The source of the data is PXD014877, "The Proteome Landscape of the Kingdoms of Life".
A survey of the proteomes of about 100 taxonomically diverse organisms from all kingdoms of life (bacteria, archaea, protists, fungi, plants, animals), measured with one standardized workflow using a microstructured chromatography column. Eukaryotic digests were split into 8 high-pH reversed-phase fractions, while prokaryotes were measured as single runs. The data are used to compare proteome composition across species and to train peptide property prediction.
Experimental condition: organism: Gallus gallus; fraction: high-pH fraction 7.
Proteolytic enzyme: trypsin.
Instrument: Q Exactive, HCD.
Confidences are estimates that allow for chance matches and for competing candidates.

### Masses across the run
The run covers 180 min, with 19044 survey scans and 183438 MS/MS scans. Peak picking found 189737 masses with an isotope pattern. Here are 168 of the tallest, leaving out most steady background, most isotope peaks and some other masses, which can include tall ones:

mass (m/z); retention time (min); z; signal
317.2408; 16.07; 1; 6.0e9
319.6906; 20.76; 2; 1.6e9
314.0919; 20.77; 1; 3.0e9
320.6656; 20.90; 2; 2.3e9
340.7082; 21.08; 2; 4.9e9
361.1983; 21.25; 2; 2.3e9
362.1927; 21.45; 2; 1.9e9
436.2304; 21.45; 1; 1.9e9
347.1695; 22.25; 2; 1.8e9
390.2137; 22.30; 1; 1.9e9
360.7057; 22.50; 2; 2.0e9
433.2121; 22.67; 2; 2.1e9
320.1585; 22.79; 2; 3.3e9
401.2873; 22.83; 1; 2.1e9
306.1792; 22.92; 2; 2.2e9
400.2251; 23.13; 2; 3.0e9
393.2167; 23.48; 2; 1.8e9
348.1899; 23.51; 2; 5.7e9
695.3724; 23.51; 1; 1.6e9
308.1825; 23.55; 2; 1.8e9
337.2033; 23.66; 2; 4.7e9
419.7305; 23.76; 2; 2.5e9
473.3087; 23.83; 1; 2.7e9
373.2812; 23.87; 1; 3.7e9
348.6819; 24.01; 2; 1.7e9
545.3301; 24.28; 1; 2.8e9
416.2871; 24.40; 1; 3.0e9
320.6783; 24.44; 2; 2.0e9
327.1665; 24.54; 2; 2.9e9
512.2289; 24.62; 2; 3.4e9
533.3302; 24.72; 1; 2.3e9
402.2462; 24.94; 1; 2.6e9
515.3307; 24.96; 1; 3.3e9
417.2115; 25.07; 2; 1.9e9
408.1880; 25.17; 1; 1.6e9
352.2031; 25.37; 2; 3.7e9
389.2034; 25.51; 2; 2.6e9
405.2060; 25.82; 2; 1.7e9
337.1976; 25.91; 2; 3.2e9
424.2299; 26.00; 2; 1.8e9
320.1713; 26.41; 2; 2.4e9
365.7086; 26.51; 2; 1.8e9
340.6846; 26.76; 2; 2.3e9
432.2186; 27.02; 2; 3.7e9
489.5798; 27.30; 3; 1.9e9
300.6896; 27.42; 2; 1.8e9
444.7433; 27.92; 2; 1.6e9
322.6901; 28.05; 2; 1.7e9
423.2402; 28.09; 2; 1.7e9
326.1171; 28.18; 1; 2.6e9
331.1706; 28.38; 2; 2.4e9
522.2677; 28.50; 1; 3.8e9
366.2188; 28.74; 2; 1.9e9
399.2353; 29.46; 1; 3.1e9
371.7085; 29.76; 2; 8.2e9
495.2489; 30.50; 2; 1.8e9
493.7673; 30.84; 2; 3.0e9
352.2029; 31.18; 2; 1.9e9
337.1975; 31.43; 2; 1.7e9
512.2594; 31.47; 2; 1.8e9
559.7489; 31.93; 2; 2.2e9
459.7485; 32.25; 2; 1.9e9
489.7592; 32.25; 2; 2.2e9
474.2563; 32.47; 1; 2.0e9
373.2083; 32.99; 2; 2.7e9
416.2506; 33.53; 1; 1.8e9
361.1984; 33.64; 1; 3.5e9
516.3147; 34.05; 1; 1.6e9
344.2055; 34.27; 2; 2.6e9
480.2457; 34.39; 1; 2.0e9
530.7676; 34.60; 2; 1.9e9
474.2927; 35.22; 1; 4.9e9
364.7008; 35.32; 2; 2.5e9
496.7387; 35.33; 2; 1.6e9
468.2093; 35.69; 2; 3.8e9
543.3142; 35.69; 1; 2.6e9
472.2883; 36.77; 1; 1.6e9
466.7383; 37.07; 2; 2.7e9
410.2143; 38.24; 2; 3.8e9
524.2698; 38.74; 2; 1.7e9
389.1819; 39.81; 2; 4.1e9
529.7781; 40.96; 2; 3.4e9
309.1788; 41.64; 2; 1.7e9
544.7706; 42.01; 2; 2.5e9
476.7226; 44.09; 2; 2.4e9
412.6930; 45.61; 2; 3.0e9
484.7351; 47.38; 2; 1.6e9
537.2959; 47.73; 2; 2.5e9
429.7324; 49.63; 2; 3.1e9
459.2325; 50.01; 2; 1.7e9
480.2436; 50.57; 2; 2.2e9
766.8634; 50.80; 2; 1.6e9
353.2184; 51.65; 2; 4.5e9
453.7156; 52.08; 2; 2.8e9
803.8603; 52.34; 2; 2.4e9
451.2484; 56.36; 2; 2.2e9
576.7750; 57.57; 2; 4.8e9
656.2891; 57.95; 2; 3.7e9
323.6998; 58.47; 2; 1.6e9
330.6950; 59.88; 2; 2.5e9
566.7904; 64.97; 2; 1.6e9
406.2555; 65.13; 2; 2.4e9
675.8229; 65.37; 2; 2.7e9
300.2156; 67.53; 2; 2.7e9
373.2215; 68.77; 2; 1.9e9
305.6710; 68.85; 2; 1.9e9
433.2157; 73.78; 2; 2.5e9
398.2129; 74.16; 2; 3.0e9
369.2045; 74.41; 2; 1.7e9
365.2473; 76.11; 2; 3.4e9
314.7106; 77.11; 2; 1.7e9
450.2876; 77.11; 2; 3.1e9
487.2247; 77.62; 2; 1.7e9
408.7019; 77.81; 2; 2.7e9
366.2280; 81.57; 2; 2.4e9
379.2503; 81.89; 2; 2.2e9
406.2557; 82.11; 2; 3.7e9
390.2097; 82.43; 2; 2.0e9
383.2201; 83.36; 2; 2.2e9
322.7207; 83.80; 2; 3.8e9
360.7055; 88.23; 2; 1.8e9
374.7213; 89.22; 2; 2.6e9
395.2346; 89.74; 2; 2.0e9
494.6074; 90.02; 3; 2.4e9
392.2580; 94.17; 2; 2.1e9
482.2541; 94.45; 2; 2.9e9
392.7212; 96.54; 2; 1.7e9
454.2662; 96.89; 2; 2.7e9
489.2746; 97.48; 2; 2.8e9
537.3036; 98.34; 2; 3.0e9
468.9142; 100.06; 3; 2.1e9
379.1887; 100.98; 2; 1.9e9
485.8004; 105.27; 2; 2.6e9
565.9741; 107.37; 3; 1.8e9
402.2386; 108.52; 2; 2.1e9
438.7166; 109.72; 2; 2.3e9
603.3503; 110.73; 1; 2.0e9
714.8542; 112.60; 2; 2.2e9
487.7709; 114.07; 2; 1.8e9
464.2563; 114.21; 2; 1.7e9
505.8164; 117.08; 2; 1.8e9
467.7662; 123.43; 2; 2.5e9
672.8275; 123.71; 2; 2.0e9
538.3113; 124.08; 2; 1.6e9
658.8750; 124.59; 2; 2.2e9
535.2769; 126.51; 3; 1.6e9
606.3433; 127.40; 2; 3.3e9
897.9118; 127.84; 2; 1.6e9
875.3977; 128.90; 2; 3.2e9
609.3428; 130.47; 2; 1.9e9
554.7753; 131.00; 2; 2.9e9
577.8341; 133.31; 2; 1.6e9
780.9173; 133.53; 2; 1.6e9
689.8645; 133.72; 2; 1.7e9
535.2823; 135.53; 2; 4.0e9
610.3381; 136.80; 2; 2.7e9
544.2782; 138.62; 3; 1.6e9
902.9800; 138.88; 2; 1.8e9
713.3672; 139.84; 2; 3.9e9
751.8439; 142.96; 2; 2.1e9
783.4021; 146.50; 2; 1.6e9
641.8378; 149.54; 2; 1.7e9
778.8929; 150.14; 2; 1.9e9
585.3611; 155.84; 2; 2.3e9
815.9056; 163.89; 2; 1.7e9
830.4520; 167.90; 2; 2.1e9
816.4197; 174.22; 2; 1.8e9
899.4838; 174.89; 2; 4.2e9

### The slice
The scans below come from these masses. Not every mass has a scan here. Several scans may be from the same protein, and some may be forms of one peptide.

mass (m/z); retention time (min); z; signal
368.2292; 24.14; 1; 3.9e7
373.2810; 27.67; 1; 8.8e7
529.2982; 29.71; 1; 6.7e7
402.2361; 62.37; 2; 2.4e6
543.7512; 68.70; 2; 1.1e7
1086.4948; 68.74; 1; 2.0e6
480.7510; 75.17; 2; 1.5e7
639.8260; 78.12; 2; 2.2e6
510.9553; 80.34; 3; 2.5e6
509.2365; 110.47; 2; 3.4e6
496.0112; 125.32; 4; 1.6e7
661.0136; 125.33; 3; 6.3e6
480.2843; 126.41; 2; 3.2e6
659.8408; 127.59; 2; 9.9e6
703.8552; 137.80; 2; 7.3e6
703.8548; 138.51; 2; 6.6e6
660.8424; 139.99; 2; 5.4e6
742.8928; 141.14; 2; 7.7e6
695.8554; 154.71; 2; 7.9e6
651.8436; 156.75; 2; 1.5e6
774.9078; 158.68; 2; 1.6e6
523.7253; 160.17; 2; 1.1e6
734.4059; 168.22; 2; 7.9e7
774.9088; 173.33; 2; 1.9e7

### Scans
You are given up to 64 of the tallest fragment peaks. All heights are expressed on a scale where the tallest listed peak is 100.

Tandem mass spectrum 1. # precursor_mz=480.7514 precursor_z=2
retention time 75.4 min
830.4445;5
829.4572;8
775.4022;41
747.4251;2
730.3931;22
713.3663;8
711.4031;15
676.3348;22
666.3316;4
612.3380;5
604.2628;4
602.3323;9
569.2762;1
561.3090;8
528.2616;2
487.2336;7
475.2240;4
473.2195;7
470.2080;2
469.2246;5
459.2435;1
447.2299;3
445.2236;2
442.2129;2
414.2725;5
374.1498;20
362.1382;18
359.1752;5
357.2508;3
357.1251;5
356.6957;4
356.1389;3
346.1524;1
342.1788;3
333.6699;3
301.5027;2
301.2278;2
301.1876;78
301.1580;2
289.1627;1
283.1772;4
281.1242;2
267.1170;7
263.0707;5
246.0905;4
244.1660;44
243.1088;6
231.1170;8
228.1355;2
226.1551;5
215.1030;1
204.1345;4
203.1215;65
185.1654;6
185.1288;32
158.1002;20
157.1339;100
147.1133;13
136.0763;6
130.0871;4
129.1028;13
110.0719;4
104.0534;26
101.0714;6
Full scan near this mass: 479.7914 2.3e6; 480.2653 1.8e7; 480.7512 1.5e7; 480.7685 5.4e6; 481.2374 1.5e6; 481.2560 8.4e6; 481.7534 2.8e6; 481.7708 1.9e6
Peptide call: MVQNMIPK
ID confidence: fairly high
Also possible: n/a
Interpreted peaks: 101.07 = immonium Q, 104.05 = immonium M, 129.10 = y1-H2O, 130.09 = y1-NH3, 147.11 = y1, 203.12 = a2, 226.16 = y2-H2O, 231.12 = b2, 244.17 = y2, 342.18 = internal-VQN, 357.25 = y3, 359.18 = b3, 374.15 = internal-QNM, 445.22 = a4, 473.22 = b4, 487.23 = internal-QNMI, 602.33 = y5, 604.26 = b5, 713.37 = y6-NH3, 730.39 = y6, 829.46 = y7

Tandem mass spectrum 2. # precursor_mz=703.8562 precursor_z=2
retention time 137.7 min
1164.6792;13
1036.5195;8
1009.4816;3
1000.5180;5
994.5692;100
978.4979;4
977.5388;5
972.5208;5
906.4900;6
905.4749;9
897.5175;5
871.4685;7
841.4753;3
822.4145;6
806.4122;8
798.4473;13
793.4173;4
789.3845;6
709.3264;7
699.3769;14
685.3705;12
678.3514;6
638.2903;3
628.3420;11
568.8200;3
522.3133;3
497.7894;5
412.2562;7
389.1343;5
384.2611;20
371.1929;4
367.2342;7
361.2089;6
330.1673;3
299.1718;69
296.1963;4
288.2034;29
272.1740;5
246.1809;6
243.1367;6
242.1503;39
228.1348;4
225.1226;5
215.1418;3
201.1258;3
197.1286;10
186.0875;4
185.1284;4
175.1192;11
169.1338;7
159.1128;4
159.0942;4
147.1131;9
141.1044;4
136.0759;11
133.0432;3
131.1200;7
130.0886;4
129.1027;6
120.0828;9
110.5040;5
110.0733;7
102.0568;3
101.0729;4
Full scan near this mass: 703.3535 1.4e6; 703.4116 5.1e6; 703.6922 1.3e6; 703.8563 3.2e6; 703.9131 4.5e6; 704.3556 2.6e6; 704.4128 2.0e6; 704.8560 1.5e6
Peptide call: GALEMVQM[Oxidation]AVDVK
ID confidence: high
Also possible: n/a
Interpreted peaks: 101.07 = a2, 129.10 = y1-H2O, 130.09 = y1-NH3, 147.11 = y1, 242.15 = b3, 246.18 = y2, 361.21 = y3, 371.19 = b4, 678.35 = y6, 789.38 = y7-NH3, 806.41 = y7, 841.48 = y8-CH4SO, 905.47 = y8, 972.52 = y9-CH4SO, 1036.52 = y9
Likely also present: LQGLPVVAGPADIR/2 at m/z 703.41, with 175.12 = y1, 288.20 = y2, 299.17 = b3, 412.26 = b4, 628.34 = y6, 699.38 = y7, 798.45 = y8, 897.52 = y9, 994.57 = y10, 1164.68 = y12

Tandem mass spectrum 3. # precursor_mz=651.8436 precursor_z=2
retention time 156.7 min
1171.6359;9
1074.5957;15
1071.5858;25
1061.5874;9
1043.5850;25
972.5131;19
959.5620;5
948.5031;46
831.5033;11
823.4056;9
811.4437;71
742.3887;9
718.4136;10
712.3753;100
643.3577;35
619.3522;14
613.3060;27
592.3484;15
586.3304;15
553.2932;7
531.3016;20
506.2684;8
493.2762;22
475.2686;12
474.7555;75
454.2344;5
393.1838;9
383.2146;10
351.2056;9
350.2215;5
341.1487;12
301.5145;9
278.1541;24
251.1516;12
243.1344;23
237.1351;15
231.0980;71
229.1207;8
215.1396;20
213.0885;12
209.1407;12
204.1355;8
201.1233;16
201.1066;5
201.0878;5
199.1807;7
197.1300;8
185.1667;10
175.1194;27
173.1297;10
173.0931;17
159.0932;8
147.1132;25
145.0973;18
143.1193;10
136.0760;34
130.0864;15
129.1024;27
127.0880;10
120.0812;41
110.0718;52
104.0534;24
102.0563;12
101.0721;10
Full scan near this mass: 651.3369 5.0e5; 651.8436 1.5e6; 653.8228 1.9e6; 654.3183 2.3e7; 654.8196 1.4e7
Peptide call: MPDQLVILDMK
ID confidence: high
Also possible: n/a
Interpreted peaks: 101.07 = immonium Q, 104.05 = immonium M, 129.10 = y1-H2O, 130.09 = y1-NH3, 147.11 = y1, 201.11 = a2, 278.15 = y2, 351.21 = y6-NH3++, 393.18 = y3, 506.27 = y4, 586.33 = y10++, 619.35 = y5, 718.41 = y6, 831.50 = y7, 959.56 = y8, 1074.60 = y9, 1171.64 = y10

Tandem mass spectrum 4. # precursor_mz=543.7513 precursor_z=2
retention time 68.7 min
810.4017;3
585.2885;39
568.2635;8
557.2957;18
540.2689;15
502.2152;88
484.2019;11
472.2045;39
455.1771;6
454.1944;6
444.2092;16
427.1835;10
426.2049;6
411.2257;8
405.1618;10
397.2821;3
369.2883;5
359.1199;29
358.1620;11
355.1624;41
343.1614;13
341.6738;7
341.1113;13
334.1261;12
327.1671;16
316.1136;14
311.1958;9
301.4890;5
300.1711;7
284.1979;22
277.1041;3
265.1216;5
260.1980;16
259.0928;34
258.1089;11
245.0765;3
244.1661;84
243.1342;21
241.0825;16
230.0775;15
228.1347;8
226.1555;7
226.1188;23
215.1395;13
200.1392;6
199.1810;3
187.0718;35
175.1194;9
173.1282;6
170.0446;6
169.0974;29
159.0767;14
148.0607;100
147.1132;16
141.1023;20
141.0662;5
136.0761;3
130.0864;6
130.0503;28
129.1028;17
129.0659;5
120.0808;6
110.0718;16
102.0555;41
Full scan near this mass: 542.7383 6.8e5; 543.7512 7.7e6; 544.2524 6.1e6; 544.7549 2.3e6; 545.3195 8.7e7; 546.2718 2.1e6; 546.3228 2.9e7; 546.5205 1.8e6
Peptide call: IEDNLPAGEE
ID confidence: high
Also possible: n/a
Interpreted peaks: 102.06 = immonium E, 129.07 = internal-AG, 130.05 = y1-H2O, 141.10 = internal-PA-CO, 148.06 = y1, 159.08 = internal-GE-CO, 169.10 = internal-PA, 187.07 = internal-GE, 200.14 = internal-NL-CO, 215.14 = a2, 226.12 = internal-PAG, 228.13 = internal-NL, 230.08 = internal-DN, 243.13 = b2, 245.08 = internal-ED, 258.11 = internal-AGE, 259.09 = y2-H2O, 277.10 = y2, 316.11 = y3-H2O, 334.13 = y3, 341.11 = internal-EDN-H2O, 343.16 = internal-DNL, 355.16 = internal-PAGE, 358.16 = b3, 359.12 = internal-EDN, 405.16 = y4, 444.21 = a4, 454.19 = b4-H2O, 455.18 = b4-NH3, 472.20 = b4, 484.20 = y5-H2O, 502.22 = y5, 557.30 = a5, 568.26 = b5-NH3, 585.29 = b5, 810.40 = b8

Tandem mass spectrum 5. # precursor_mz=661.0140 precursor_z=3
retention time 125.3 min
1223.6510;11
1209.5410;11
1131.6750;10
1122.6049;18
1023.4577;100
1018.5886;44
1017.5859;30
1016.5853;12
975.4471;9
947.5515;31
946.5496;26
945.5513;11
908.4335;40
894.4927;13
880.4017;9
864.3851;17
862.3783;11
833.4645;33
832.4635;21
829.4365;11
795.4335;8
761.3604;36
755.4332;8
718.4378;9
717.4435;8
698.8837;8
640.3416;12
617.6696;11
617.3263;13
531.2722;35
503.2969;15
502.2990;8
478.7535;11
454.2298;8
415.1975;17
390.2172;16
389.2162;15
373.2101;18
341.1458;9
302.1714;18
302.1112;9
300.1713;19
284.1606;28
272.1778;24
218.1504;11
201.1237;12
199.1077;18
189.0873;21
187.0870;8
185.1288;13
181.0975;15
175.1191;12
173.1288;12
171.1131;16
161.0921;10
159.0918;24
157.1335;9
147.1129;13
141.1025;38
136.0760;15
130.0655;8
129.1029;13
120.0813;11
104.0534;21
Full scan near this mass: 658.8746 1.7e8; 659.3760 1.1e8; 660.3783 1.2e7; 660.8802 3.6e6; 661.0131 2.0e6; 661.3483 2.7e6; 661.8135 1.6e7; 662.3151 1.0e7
Peptide call: MPDQLVILDMK[Carbamidomethyl]HGVEAK
ID confidence: very low
Also possible: n/a
Interpreted peaks: 104.05 = immonium M, 129.10 = y1-H2O, 147.11 = y1, 201.12 = y2-NH3, 218.15 = y2, 478.75 = y8++, 640.34 = y6, 698.88 = y12++, 755.43 = y13++

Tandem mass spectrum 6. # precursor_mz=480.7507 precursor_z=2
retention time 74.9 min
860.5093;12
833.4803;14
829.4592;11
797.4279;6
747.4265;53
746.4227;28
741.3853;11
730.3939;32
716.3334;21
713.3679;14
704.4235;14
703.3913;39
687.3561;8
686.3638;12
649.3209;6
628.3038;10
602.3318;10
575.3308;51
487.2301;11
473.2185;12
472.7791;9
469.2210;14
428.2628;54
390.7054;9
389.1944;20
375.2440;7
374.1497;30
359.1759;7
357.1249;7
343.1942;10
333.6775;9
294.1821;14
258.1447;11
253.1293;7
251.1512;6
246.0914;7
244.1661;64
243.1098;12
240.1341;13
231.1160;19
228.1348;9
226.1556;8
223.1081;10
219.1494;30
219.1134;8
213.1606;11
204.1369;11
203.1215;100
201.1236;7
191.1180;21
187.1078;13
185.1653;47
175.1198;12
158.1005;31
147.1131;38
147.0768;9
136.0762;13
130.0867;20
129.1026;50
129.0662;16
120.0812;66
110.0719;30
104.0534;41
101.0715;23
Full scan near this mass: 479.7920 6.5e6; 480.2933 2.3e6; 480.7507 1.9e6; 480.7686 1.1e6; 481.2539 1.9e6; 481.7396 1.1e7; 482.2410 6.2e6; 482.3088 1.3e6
The same precursor as scan 1. Recurring here: that scan's b2, b3, b4, y1, y2, y5, y6 and y7.
Peptide call: MVQNMIPK
ID confidence: fairly high
Also possible: n/a
Interpreted peaks: 101.07 = immonium Q, 104.05 = immonium M, 129.10 = y1-H2O, 130.09 = y1-NH3, 147.11 = y1, 203.12 = a2, 226.16 = y2-H2O, 231.12 = b2, 244.17 = y2, 359.18 = b3, 374.15 = internal-QNM, 473.22 = b4, 602.33 = y5, 713.37 = y6-NH3, 730.39 = y6, 829.46 = y7

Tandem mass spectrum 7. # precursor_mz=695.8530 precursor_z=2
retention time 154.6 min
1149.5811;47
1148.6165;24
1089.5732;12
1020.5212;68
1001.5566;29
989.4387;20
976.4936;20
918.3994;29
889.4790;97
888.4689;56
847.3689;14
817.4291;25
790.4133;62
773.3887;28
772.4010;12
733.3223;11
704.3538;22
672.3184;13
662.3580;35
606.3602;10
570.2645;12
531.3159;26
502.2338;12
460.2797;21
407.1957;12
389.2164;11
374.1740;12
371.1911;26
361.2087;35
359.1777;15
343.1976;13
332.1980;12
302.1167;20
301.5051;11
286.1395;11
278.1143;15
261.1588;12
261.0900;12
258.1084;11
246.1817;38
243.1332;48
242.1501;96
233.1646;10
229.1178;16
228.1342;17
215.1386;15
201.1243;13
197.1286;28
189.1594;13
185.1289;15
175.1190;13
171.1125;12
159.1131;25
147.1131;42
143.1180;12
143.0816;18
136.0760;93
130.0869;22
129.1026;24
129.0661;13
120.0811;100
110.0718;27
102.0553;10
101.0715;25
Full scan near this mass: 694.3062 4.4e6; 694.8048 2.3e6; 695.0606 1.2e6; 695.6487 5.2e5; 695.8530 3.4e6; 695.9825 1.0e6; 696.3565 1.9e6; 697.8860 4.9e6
Against scan 2, this peptide measures about 16.01 Da lighter. Shared peaks include scan 2's b3, b4, y1, y2 and y3. Shifted by that mass: scan 2's y6 to 662.36, y7 to 790.41, y8 to 889.48, y9 to 1020.52.
Peptide call: GALEMVQMAVDVK
ID confidence: fairly high
Also possible: n/a
Interpreted peaks: 101.07 = a2, 102.06 = immonium E, 129.07 = b2, 129.10 = y1-H2O, 130.09 = y1-NH3, 143.12 = internal-AV-CO, 147.11 = y1, 171.11 = internal-AV, 185.13 = internal-AL, 215.14 = internal-LE-CO, 228.13 = internal-VQ, 242.15 = b3, 243.13 = internal-LE, 246.18 = y2, 261.09 = internal-EM, 286.14 = internal-AVD, 343.20 = y3-H2O, 359.18 = internal-MVQ, 361.21 = y3, 371.19 = b4, 374.17 = internal-LEM, 460.28 = y4, 502.23 = b5, 531.32 = y5, 662.36 = y6, 772.40 = y7-H2O, 773.39 = y7-NH3, 790.41 = y7, 889.48 = y8, 1020.52 = y9
Likely also present: TDGAVEVYNFAANYYMEK/3 at m/z 695.65, with 407.20 = y3, 570.26 = y4, 672.32 = b7, 733.32 = y5, 847.37 = y6, 918.40 = y7, 989.44 = y8

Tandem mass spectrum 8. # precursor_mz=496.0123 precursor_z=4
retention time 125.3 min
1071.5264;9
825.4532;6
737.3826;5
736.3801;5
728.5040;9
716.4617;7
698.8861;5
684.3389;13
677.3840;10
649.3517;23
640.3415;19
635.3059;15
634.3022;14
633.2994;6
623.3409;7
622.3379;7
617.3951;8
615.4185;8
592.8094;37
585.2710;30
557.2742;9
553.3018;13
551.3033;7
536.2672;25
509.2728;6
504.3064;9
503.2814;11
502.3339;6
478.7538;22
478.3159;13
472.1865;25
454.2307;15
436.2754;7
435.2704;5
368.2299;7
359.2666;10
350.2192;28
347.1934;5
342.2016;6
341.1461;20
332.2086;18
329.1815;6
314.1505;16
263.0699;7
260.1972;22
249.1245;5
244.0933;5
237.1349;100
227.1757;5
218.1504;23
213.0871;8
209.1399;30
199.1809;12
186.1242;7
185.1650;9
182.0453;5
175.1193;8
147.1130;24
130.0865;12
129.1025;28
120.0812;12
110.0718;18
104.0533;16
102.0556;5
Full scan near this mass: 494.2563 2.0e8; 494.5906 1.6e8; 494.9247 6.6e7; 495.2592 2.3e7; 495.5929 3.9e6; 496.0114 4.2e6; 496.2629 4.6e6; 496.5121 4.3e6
Peptide call: MPDQLVILDMK[Carbamidomethyl]HGVEAK
ID confidence: medium
Also possible: n/a
Interpreted peaks: 102.06 = immonium E, 104.05 = immonium M, 110.07 = immonium H, 129.10 = y1-H2O, 130.09 = y1-NH3, 147.11 = y1, 218.15 = y2, 329.18 = y3-H2O, 341.15 = internal-PDQ, 342.20 = internal-ILD, 347.19 = y3, 454.23 = internal-PDQL, 472.19 = b4, 478.75 = y8++, 503.28 = y5, 536.27 = y9++, 553.30 = internal-PDQLV, 557.27 = a5, 585.27 = b5, 592.81 = y10++, 622.34 = y6-H2O, 640.34 = y6, 649.35 = y11++, 684.34 = b6, 698.89 = y12++, 825.45 = y7, 1071.53 = y9

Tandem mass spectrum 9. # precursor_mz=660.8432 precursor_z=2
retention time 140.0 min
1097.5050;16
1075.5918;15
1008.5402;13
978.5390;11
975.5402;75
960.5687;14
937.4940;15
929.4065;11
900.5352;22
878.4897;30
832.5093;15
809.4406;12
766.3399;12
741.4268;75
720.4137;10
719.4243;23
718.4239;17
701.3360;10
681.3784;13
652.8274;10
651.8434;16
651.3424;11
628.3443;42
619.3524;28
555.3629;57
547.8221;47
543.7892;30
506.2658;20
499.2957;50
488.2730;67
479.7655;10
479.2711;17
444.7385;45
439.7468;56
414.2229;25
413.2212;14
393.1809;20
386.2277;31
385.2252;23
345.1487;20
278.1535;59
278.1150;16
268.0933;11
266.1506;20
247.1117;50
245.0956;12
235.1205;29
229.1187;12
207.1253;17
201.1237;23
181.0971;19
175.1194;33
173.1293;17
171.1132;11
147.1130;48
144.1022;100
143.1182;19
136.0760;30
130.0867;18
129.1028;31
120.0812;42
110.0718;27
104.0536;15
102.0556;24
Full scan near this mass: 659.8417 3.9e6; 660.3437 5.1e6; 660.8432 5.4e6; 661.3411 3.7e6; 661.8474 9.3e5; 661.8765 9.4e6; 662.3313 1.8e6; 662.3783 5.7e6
Peptide call: M[Oxidation]PDQLVILDMK at M+2
ID confidence: fairly high
Also possible: n/a
Interpreted peaks: 104.05 = immonium M, 129.10 = y1-H2O, 130.09 = y1-NH3, 147.11 = y1, 181.10 = b2-CH4SO, 245.10 = b2, 278.15 = y2, 393.18 = y3, 506.27 = y4, 619.35 = y5, 718.42 = y6, 719.42 = y6 isotope

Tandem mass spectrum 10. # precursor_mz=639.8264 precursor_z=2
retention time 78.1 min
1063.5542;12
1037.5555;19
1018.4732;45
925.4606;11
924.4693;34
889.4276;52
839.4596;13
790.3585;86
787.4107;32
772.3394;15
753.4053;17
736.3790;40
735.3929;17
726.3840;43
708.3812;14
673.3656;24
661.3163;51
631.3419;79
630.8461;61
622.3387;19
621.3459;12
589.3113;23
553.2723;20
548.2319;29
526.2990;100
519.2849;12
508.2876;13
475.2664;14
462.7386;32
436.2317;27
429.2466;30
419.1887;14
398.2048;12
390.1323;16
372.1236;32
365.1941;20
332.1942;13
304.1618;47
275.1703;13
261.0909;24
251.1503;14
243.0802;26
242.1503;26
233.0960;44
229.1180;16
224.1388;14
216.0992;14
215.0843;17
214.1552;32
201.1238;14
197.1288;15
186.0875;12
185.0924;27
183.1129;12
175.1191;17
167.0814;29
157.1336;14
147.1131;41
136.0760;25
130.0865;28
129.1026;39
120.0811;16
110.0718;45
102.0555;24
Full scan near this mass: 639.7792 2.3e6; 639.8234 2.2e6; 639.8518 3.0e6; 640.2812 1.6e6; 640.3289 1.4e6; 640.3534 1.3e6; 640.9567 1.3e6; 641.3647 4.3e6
Peptide call: SQSHLPYFTAK
ID confidence: fairly high
Also possible: n/a
Interpreted peaks: 110.07 = immonium H, 120.08 = immonium F, 129.10 = y1-H2O, 130.09 = y1-NH3, 136.08 = immonium Y, 147.11 = y1, 201.12 = y2-NH3, 216.10 = b2, 553.27 = b5, 708.38 = y6-H2O, 726.38 = y6, 839.46 = y7, 1063.55 = y9
Likely also present: EMEVELEDER/2 at m/z 639.78, with 175.12 = y1, 261.09 = b2, 304.16 = y2, 390.13 = b3, 419.19 = y3, 548.23 = y4, 661.32 = y5, 790.36 = y6, 889.43 = y7, 1018.47 = y8

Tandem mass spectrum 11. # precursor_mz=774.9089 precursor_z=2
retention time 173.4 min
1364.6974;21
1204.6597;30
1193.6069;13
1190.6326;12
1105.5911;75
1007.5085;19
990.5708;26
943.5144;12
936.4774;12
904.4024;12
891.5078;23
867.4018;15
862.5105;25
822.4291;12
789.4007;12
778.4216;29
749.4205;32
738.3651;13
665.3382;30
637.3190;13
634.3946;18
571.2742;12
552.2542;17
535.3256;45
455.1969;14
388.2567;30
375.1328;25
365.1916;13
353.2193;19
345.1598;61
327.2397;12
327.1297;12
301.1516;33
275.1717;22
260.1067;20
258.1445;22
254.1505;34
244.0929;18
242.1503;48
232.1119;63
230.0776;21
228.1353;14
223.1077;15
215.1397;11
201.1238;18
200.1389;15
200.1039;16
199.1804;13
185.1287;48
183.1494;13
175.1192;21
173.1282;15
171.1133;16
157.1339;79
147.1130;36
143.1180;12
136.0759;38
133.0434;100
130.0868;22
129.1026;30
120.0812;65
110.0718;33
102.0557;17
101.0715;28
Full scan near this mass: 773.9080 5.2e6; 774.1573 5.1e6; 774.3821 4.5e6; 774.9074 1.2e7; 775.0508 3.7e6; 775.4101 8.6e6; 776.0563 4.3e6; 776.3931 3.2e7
Peptide call: ALC[Carbamidomethyl]VDQLDVFLQK
ID confidence: high
Also possible: n/a
Interpreted peaks: 101.07 = immonium Q, 120.08 = immonium F, 129.10 = y1-H2O, 130.09 = y1-NH3, 133.04 = immonium C(cam), 147.11 = y1, 157.13 = a2, 185.13 = b2, 258.14 = y2-NH3, 275.17 = y2, 345.16 = b3, 375.13 = internal-C[Carbamidomethyl]VD, 388.26 = y3, 535.33 = y4, 634.39 = y5, 749.42 = y6, 862.51 = y7, 990.57 = y8, 1105.59 = y9, 1204.66 = y10, 1364.70 = y11

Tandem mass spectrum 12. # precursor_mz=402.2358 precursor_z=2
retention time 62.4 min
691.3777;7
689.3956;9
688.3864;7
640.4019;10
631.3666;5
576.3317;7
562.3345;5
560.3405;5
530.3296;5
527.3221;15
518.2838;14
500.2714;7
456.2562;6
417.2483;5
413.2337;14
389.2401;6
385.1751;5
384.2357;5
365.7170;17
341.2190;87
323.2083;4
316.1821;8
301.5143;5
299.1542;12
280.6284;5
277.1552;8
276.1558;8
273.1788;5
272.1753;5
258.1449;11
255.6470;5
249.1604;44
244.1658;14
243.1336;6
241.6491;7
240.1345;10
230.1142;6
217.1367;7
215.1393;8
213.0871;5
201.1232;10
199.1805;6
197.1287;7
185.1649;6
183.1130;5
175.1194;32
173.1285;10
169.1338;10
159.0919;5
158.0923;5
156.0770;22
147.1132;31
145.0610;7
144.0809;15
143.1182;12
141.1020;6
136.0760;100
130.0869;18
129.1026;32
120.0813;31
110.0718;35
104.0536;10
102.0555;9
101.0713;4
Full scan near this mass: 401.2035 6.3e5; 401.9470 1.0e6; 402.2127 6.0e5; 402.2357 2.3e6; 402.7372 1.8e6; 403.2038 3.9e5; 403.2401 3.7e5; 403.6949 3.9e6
Peptide call: YLSVPPK
ID confidence: fairly high
Also possible: n/a
Interpreted peaks: 129.10 = y1-H2O, 130.09 = y1-NH3, 136.08 = immonium Y, 147.11 = y1, 244.17 = y2, 249.16 = a2, 255.65 = y5-NH3++, 277.16 = b2, 323.21 = y3-H2O, 341.22 = y3, 527.32 = y5, 640.40 = y6

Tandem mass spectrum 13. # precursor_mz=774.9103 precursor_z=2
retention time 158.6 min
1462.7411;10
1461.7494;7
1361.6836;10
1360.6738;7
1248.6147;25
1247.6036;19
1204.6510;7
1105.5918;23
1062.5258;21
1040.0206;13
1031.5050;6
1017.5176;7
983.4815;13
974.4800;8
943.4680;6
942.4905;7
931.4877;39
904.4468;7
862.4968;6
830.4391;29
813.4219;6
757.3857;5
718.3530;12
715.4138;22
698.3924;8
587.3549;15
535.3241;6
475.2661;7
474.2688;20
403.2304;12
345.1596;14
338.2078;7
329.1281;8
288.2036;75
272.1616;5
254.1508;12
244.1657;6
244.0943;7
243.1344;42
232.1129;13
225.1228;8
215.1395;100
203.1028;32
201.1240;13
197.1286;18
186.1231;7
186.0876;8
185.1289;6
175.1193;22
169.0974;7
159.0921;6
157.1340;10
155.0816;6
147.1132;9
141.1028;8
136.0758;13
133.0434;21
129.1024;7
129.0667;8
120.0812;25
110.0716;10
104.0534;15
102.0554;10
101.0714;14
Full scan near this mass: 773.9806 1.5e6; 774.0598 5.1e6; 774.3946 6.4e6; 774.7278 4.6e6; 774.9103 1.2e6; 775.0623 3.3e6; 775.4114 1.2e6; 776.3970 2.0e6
The same precursor as scan 11, but 15 min earlier. Recurring here: scan 11's b2, b3, y1, y4, y7, y9 and y10.
Peptide call: ALC[Carbamidomethyl]VDQLDVFLQK
ID confidence: fairly high
Also possible: n/a
Interpreted peaks: 101.07 = immonium Q, 120.08 = immonium F, 129.10 = y1-H2O, 133.04 = immonium C(cam), 147.11 = y1, 157.13 = a2, 185.13 = b2, 345.16 = b3, 535.32 = y4, 862.50 = y7, 1105.59 = y9, 1204.65 = y10

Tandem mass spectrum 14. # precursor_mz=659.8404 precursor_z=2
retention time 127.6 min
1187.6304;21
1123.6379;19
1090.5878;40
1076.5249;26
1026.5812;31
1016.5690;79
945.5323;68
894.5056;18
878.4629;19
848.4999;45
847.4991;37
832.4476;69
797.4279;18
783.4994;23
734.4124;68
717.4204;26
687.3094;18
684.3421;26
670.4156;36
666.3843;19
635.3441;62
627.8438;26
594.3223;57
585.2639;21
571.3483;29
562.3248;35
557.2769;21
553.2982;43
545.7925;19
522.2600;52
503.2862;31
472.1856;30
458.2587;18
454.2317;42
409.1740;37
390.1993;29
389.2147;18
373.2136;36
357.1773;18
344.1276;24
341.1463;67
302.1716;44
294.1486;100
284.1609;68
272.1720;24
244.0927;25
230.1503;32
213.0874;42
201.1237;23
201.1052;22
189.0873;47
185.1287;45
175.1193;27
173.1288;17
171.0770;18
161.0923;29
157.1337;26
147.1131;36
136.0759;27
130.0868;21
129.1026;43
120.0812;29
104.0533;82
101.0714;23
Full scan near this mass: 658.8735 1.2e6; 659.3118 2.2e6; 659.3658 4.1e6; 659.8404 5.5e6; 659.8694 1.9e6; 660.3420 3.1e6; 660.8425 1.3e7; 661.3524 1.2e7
Against scan 3, this peptide measures about 15.99 Da heavier. Shared peaks include scan 3's y1. Shifted by that mass: scan 3's y2 to 294.15, y3 to 409.17, y4 to 522.26, y5 to 635.34, y6 to 734.41.
Peptide call: MPDQLVILDM[Oxidation]K
ID confidence: high
Also possible: n/a
Interpreted peaks: 101.07 = immonium Q, 104.05 = immonium M, 129.10 = y1-H2O, 130.09 = y1-NH3, 147.11 = y1, 201.11 = a2, 230.15 = y2-CH4SO, 294.15 = y2, 341.15 = internal-PDQ, 344.13 = b3, 357.18 = internal-DQL, 409.17 = y3, 454.23 = internal-PDQL, 458.26 = y4-CH4SO, 472.19 = b4, 522.26 = y4, 545.79 = y9++, 553.30 = internal-PDQLV, 557.28 = a5, 562.32 = y10-CH4SO++, 571.35 = y5-CH4SO, 585.26 = b5, 594.32 = y10++, 627.84 = parent-CH4SO++, 635.34 = y5, 666.38 = internal-PDQLVI, 670.42 = y6-CH4SO, 684.34 = b6, 734.41 = y6, 783.50 = y7-CH4SO, 797.43 = b7, 847.50 = y7, 1026.58 = y9-CH4SO, 1090.59 = y9, 1123.64 = y10-CH4SO, 1187.63 = y10

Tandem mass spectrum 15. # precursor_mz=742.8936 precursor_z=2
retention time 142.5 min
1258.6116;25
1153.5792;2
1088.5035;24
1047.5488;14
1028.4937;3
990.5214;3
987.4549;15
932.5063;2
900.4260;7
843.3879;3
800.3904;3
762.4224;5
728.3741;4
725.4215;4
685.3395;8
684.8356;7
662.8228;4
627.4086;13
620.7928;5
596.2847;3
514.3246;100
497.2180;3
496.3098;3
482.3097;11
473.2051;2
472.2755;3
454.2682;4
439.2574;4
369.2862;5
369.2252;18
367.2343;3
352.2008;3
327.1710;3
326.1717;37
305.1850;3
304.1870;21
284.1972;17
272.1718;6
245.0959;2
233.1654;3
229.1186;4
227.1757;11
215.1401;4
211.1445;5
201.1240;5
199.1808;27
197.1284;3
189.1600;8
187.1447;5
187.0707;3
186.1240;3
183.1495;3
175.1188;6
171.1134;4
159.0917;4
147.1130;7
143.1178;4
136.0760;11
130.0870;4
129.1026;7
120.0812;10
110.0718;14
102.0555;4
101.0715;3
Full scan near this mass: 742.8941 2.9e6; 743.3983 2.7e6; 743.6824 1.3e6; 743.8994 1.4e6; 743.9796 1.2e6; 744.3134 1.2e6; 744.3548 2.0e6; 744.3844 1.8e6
Peptide call: LIGLTSGDMDLPPR
ID confidence: high
Also possible: n/a
Interpreted peaks: 175.12 = y1, 199.18 = a2, 227.18 = b2, 272.17 = y2, 284.20 = b3, 326.17 = internal-DLP, 352.20 = y3-NH3, 369.23 = y3, 482.31 = y4, 728.37 = y6, 900.43 = y8, 987.45 = y9, 1088.50 = y10, 1258.61 = y12

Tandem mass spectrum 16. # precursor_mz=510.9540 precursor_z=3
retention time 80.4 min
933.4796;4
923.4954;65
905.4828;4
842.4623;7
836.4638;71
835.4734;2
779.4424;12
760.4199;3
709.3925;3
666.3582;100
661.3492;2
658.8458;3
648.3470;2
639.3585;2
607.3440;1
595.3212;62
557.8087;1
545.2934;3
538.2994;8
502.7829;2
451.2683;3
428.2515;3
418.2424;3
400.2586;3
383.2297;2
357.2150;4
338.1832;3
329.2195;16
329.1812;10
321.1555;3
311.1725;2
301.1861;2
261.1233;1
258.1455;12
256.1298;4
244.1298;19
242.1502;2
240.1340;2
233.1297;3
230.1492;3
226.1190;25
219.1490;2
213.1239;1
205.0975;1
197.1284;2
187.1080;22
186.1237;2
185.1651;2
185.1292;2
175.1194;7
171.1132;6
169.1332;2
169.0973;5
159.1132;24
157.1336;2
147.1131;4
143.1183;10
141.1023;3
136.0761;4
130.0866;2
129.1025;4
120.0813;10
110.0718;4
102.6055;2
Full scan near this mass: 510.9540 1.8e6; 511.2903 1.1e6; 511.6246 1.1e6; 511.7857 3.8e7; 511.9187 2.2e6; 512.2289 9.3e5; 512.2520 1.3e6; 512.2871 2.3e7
Peptide call: LGFVSK[Carbamidomethyl]PVTPATEK
ID confidence: low
Also possible: n/a
Interpreted peaks: 120.08 = immonium F, 129.10 = y1-H2O, 130.09 = y1-NH3, 143.12 = a2, 147.11 = y1, 171.11 = b2, 258.15 = y2-H2O, 545.29 = y5, 557.81 = y10++, 607.34 = y11++, 709.39 = y13++, 842.46 = y8

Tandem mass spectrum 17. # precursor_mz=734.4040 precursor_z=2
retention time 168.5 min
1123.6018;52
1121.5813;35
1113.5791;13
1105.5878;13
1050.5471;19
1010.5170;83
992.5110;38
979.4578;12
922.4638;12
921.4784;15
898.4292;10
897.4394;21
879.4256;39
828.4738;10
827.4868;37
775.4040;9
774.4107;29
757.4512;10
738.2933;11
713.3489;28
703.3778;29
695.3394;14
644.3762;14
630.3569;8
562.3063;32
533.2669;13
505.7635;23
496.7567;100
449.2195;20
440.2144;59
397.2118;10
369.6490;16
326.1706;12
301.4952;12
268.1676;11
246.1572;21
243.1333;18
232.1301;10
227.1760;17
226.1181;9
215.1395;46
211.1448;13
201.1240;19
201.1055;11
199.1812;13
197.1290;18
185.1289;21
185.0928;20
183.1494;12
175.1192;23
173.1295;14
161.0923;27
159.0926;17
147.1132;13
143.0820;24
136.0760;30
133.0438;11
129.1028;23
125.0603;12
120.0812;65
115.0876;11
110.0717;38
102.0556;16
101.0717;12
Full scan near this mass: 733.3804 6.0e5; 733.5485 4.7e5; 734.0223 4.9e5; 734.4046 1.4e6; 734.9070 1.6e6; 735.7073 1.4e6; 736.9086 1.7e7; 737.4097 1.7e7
Peptide call: no reliable match

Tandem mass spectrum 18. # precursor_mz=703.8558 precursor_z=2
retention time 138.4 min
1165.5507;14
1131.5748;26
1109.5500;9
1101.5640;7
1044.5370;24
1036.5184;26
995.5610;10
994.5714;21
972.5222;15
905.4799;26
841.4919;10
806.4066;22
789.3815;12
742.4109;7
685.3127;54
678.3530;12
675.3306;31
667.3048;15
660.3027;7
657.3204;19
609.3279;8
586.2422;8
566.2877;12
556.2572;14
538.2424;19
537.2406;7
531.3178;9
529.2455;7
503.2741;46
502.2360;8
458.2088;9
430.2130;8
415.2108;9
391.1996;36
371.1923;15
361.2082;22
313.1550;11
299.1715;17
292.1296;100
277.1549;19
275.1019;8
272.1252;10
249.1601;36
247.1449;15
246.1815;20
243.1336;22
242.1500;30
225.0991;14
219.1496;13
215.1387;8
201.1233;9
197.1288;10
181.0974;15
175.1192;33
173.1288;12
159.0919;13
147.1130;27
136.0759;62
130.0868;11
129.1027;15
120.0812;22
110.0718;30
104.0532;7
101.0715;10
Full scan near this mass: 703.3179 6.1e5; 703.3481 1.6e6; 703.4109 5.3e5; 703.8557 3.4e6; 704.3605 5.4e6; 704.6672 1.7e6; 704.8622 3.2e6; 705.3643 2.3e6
The same precursor as scan 2. Shared peaks include that scan's b4, y1, y2, y3, y6, y7, y8 and y9.
Peptide call: GALEMVQM[Oxidation]AVDVK
ID confidence: high
Also possible: n/a
Interpreted peaks: 101.07 = a2, 104.05 = immonium M, 129.10 = y1-H2O, 130.09 = y1-NH3, 147.11 = y1, 242.15 = b3, 246.18 = y2, 361.21 = y3, 371.19 = b4, 502.24 = b5, 531.32 = y5, 678.35 = y6, 742.41 = y7-CH4SO, 789.38 = y7-NH3, 806.41 = y7, 905.48 = y8, 972.52 = y9-CH4SO, 1036.52 = y9, 1101.56 = y10-CH4SO, 1165.55 = y10

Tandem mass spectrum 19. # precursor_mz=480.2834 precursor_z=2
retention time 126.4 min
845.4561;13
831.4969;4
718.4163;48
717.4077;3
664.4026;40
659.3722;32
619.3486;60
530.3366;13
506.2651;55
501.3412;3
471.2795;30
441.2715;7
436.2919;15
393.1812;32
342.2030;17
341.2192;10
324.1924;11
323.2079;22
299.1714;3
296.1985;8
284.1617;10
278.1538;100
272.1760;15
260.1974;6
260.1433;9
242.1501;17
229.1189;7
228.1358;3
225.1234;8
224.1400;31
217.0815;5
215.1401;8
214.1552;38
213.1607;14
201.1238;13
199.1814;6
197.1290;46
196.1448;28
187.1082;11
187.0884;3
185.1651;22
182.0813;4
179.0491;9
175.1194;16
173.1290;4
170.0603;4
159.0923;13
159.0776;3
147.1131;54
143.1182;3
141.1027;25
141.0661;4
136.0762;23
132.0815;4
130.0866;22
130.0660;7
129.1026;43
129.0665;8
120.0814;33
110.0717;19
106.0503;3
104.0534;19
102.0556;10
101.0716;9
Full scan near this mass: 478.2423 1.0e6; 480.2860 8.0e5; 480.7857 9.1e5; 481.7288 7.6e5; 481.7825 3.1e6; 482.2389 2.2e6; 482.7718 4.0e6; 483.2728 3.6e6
Relative to scan 3, the neutral mass is about 343.12 Da lighter. Shared peaks include that scan's y1, y2, y3, y4, y5, y6 and y7.
Peptide call: QLVILDMK
ID confidence: high
Also possible: n/a
Interpreted peaks: 101.07 = a1, 104.05 = immonium M, 129.10 = y1-H2O, 130.09 = y1-NH3, 147.11 = y1, 185.17 = internal-LV-CO, 201.12 = internal-LD-CO, 213.16 = internal-LV, 214.16 = a2, 224.14 = b2-H2O, 225.12 = b2-NH3, 229.12 = internal-LD, 242.15 = b2, 260.14 = y2-H2O, 278.15 = y2, 323.21 = b3-H2O, 324.19 = b3-NH3, 341.22 = b3, 342.20 = internal-ILD, 393.18 = y3, 436.29 = b4-H2O, 441.27 = internal-VILD, 471.28 = parent-H2O++, 506.27 = y4, 619.35 = y5, 664.40 = b6-H2O, 718.42 = y6, 831.50 = y7

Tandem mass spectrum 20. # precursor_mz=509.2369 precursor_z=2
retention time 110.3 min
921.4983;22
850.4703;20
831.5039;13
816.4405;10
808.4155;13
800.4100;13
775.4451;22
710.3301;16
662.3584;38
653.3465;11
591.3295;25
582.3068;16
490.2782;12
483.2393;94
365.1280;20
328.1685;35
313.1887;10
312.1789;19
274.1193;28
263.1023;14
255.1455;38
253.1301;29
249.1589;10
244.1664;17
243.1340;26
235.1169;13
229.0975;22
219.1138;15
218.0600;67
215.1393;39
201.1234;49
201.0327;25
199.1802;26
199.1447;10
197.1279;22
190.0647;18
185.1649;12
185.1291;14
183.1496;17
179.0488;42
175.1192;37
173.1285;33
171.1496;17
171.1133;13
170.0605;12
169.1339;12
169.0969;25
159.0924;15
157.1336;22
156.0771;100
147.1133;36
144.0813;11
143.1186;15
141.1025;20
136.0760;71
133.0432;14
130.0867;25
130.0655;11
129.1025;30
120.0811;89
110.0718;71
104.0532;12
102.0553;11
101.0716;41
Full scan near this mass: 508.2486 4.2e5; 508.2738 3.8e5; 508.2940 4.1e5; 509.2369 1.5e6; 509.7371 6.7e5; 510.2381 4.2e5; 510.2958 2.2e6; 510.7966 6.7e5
Peptide call: GC[Carbamidomethyl]FAVPMVH
ID confidence: high
Also possible: n/a
Interpreted peaks: 104.05 = immonium M, 110.07 = immonium H, 120.08 = immonium F, 133.04 = immonium C(cam), 156.08 = y1, 190.06 = a2, 218.06 = b2, 255.15 = y2, 328.17 = internal-VPM, 365.13 = b3, 483.24 = y4, 582.31 = y5, 653.35 = y6, 800.41 = y7

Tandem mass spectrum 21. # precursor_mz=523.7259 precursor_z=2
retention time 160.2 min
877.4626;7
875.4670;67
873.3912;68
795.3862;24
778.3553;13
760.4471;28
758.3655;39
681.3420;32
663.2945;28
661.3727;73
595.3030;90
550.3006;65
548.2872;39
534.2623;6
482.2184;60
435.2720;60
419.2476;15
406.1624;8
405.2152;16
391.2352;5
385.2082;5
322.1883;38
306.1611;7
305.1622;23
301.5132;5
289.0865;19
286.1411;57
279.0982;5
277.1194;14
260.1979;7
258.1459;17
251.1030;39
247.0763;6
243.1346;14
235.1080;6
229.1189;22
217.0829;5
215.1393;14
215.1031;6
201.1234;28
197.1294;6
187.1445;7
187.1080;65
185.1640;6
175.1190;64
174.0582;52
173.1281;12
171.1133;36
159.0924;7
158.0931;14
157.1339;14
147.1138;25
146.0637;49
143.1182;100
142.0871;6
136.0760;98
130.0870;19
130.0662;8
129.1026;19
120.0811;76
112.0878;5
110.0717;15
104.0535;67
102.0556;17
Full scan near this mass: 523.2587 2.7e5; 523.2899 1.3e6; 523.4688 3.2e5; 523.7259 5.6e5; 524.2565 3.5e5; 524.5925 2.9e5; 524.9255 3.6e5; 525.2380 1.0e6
Peptide call: [Acetyl]-MDYLC[Carbamidomethyl]FR
ID confidence: high
Also possible: n/a
Interpreted peaks: 104.05 = immonium M, 112.09 = immonium R-NH3, 120.08 = immonium F, 136.08 = immonium Y, 146.06 = a1, 158.09 = y1-NH3, 174.06 = b1, 175.12 = y1, 251.10 = internal-DY-CO, 279.10 = internal-DY, 289.09 = b2, 305.16 = y2-NH3, 322.19 = y2, 482.22 = y3, 595.30 = y4, 758.37 = y5, 873.39 = y6

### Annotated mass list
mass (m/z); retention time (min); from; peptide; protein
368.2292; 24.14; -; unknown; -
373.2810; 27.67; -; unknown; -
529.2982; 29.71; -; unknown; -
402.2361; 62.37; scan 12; YLSVPPK; COLGALT1
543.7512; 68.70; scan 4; IEDNLPAGEE; TRAPPC3
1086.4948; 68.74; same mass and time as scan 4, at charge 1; IEDNLPAGEE; TRAPPC3
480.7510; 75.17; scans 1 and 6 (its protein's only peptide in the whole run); MVQNMIPK; C14orf2 (rests on one peptide)
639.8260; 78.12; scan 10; SQSHLPYFTAK; PLEKHA1
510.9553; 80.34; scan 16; LGFVSK[Carbamidomethyl]PVTPATEK (only a guess); RBM26, if the peptide is right
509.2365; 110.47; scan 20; GC[Carbamidomethyl]FAVPMVH; COLGALT1
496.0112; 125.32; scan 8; MPDQLVILDMK[Carbamidomethyl]HGVEAK (uncertain); TMED10, if the peptide is right
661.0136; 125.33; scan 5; MPDQLVILDMK[Carbamidomethyl]HGVEAK (only a guess); TMED10, if the peptide is right
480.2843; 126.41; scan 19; QLVILDMK; TMED10
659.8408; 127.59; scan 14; MPDQLVILDM[Oxidation]K; TMED10
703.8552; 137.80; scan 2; GALEMVQM[Oxidation]AVDVK; TRAPPC3
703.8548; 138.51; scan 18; GALEMVQM[Oxidation]AVDVK; TRAPPC3
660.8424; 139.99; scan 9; M[Oxidation]PDQLVILDMK at M+2; TMED10
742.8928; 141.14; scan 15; LIGLTSGDMDLPPR; RBM26
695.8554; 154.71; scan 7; GALEMVQMAVDVK; TRAPPC3
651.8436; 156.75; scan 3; MPDQLVILDMK; TMED10
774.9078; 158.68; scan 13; ALC[Carbamidomethyl]VDQLDVFLQK; RBM26
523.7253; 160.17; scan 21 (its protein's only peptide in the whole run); [Acetyl]-MDYLC[Carbamidomethyl]FR; ARL15 (rests on one peptide)
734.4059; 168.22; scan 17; unknown; -
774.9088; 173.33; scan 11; ALC[Carbamidomethyl]VDQLDVFLQK; RBM26

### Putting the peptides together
- Scans 2, 4, 7 and 18: 2 peptides of Trafficking protein particle complex subunit 3 (TRAPPC3, Q5ZI57). These scans cover residues 137-149 and 171-180 of its 180 residues.
- Scans 3, 9, 14 and 19: 2 peptides of Transmembrane p24 trafficking protein 10 (TMED10, F1NA76). These scans cover residues 117-127 of its 219 residues. Scans 5 and 8 may belong here too.
- Scans 11, 13 and 15: 2 peptides of RNA-binding protein 26 (RBM26, A0A1D5NWP6). These scans cover residues 51-63 and 466-479 of its 1019 residues. Scan 16 may belong here too.
- Scans 12 and 20: 2 peptides of procollagen galactosyltransferase (COLGALT1, A0A8V1AAQ8). These scans cover residues 213-221 and 288-294 of its 583 residues.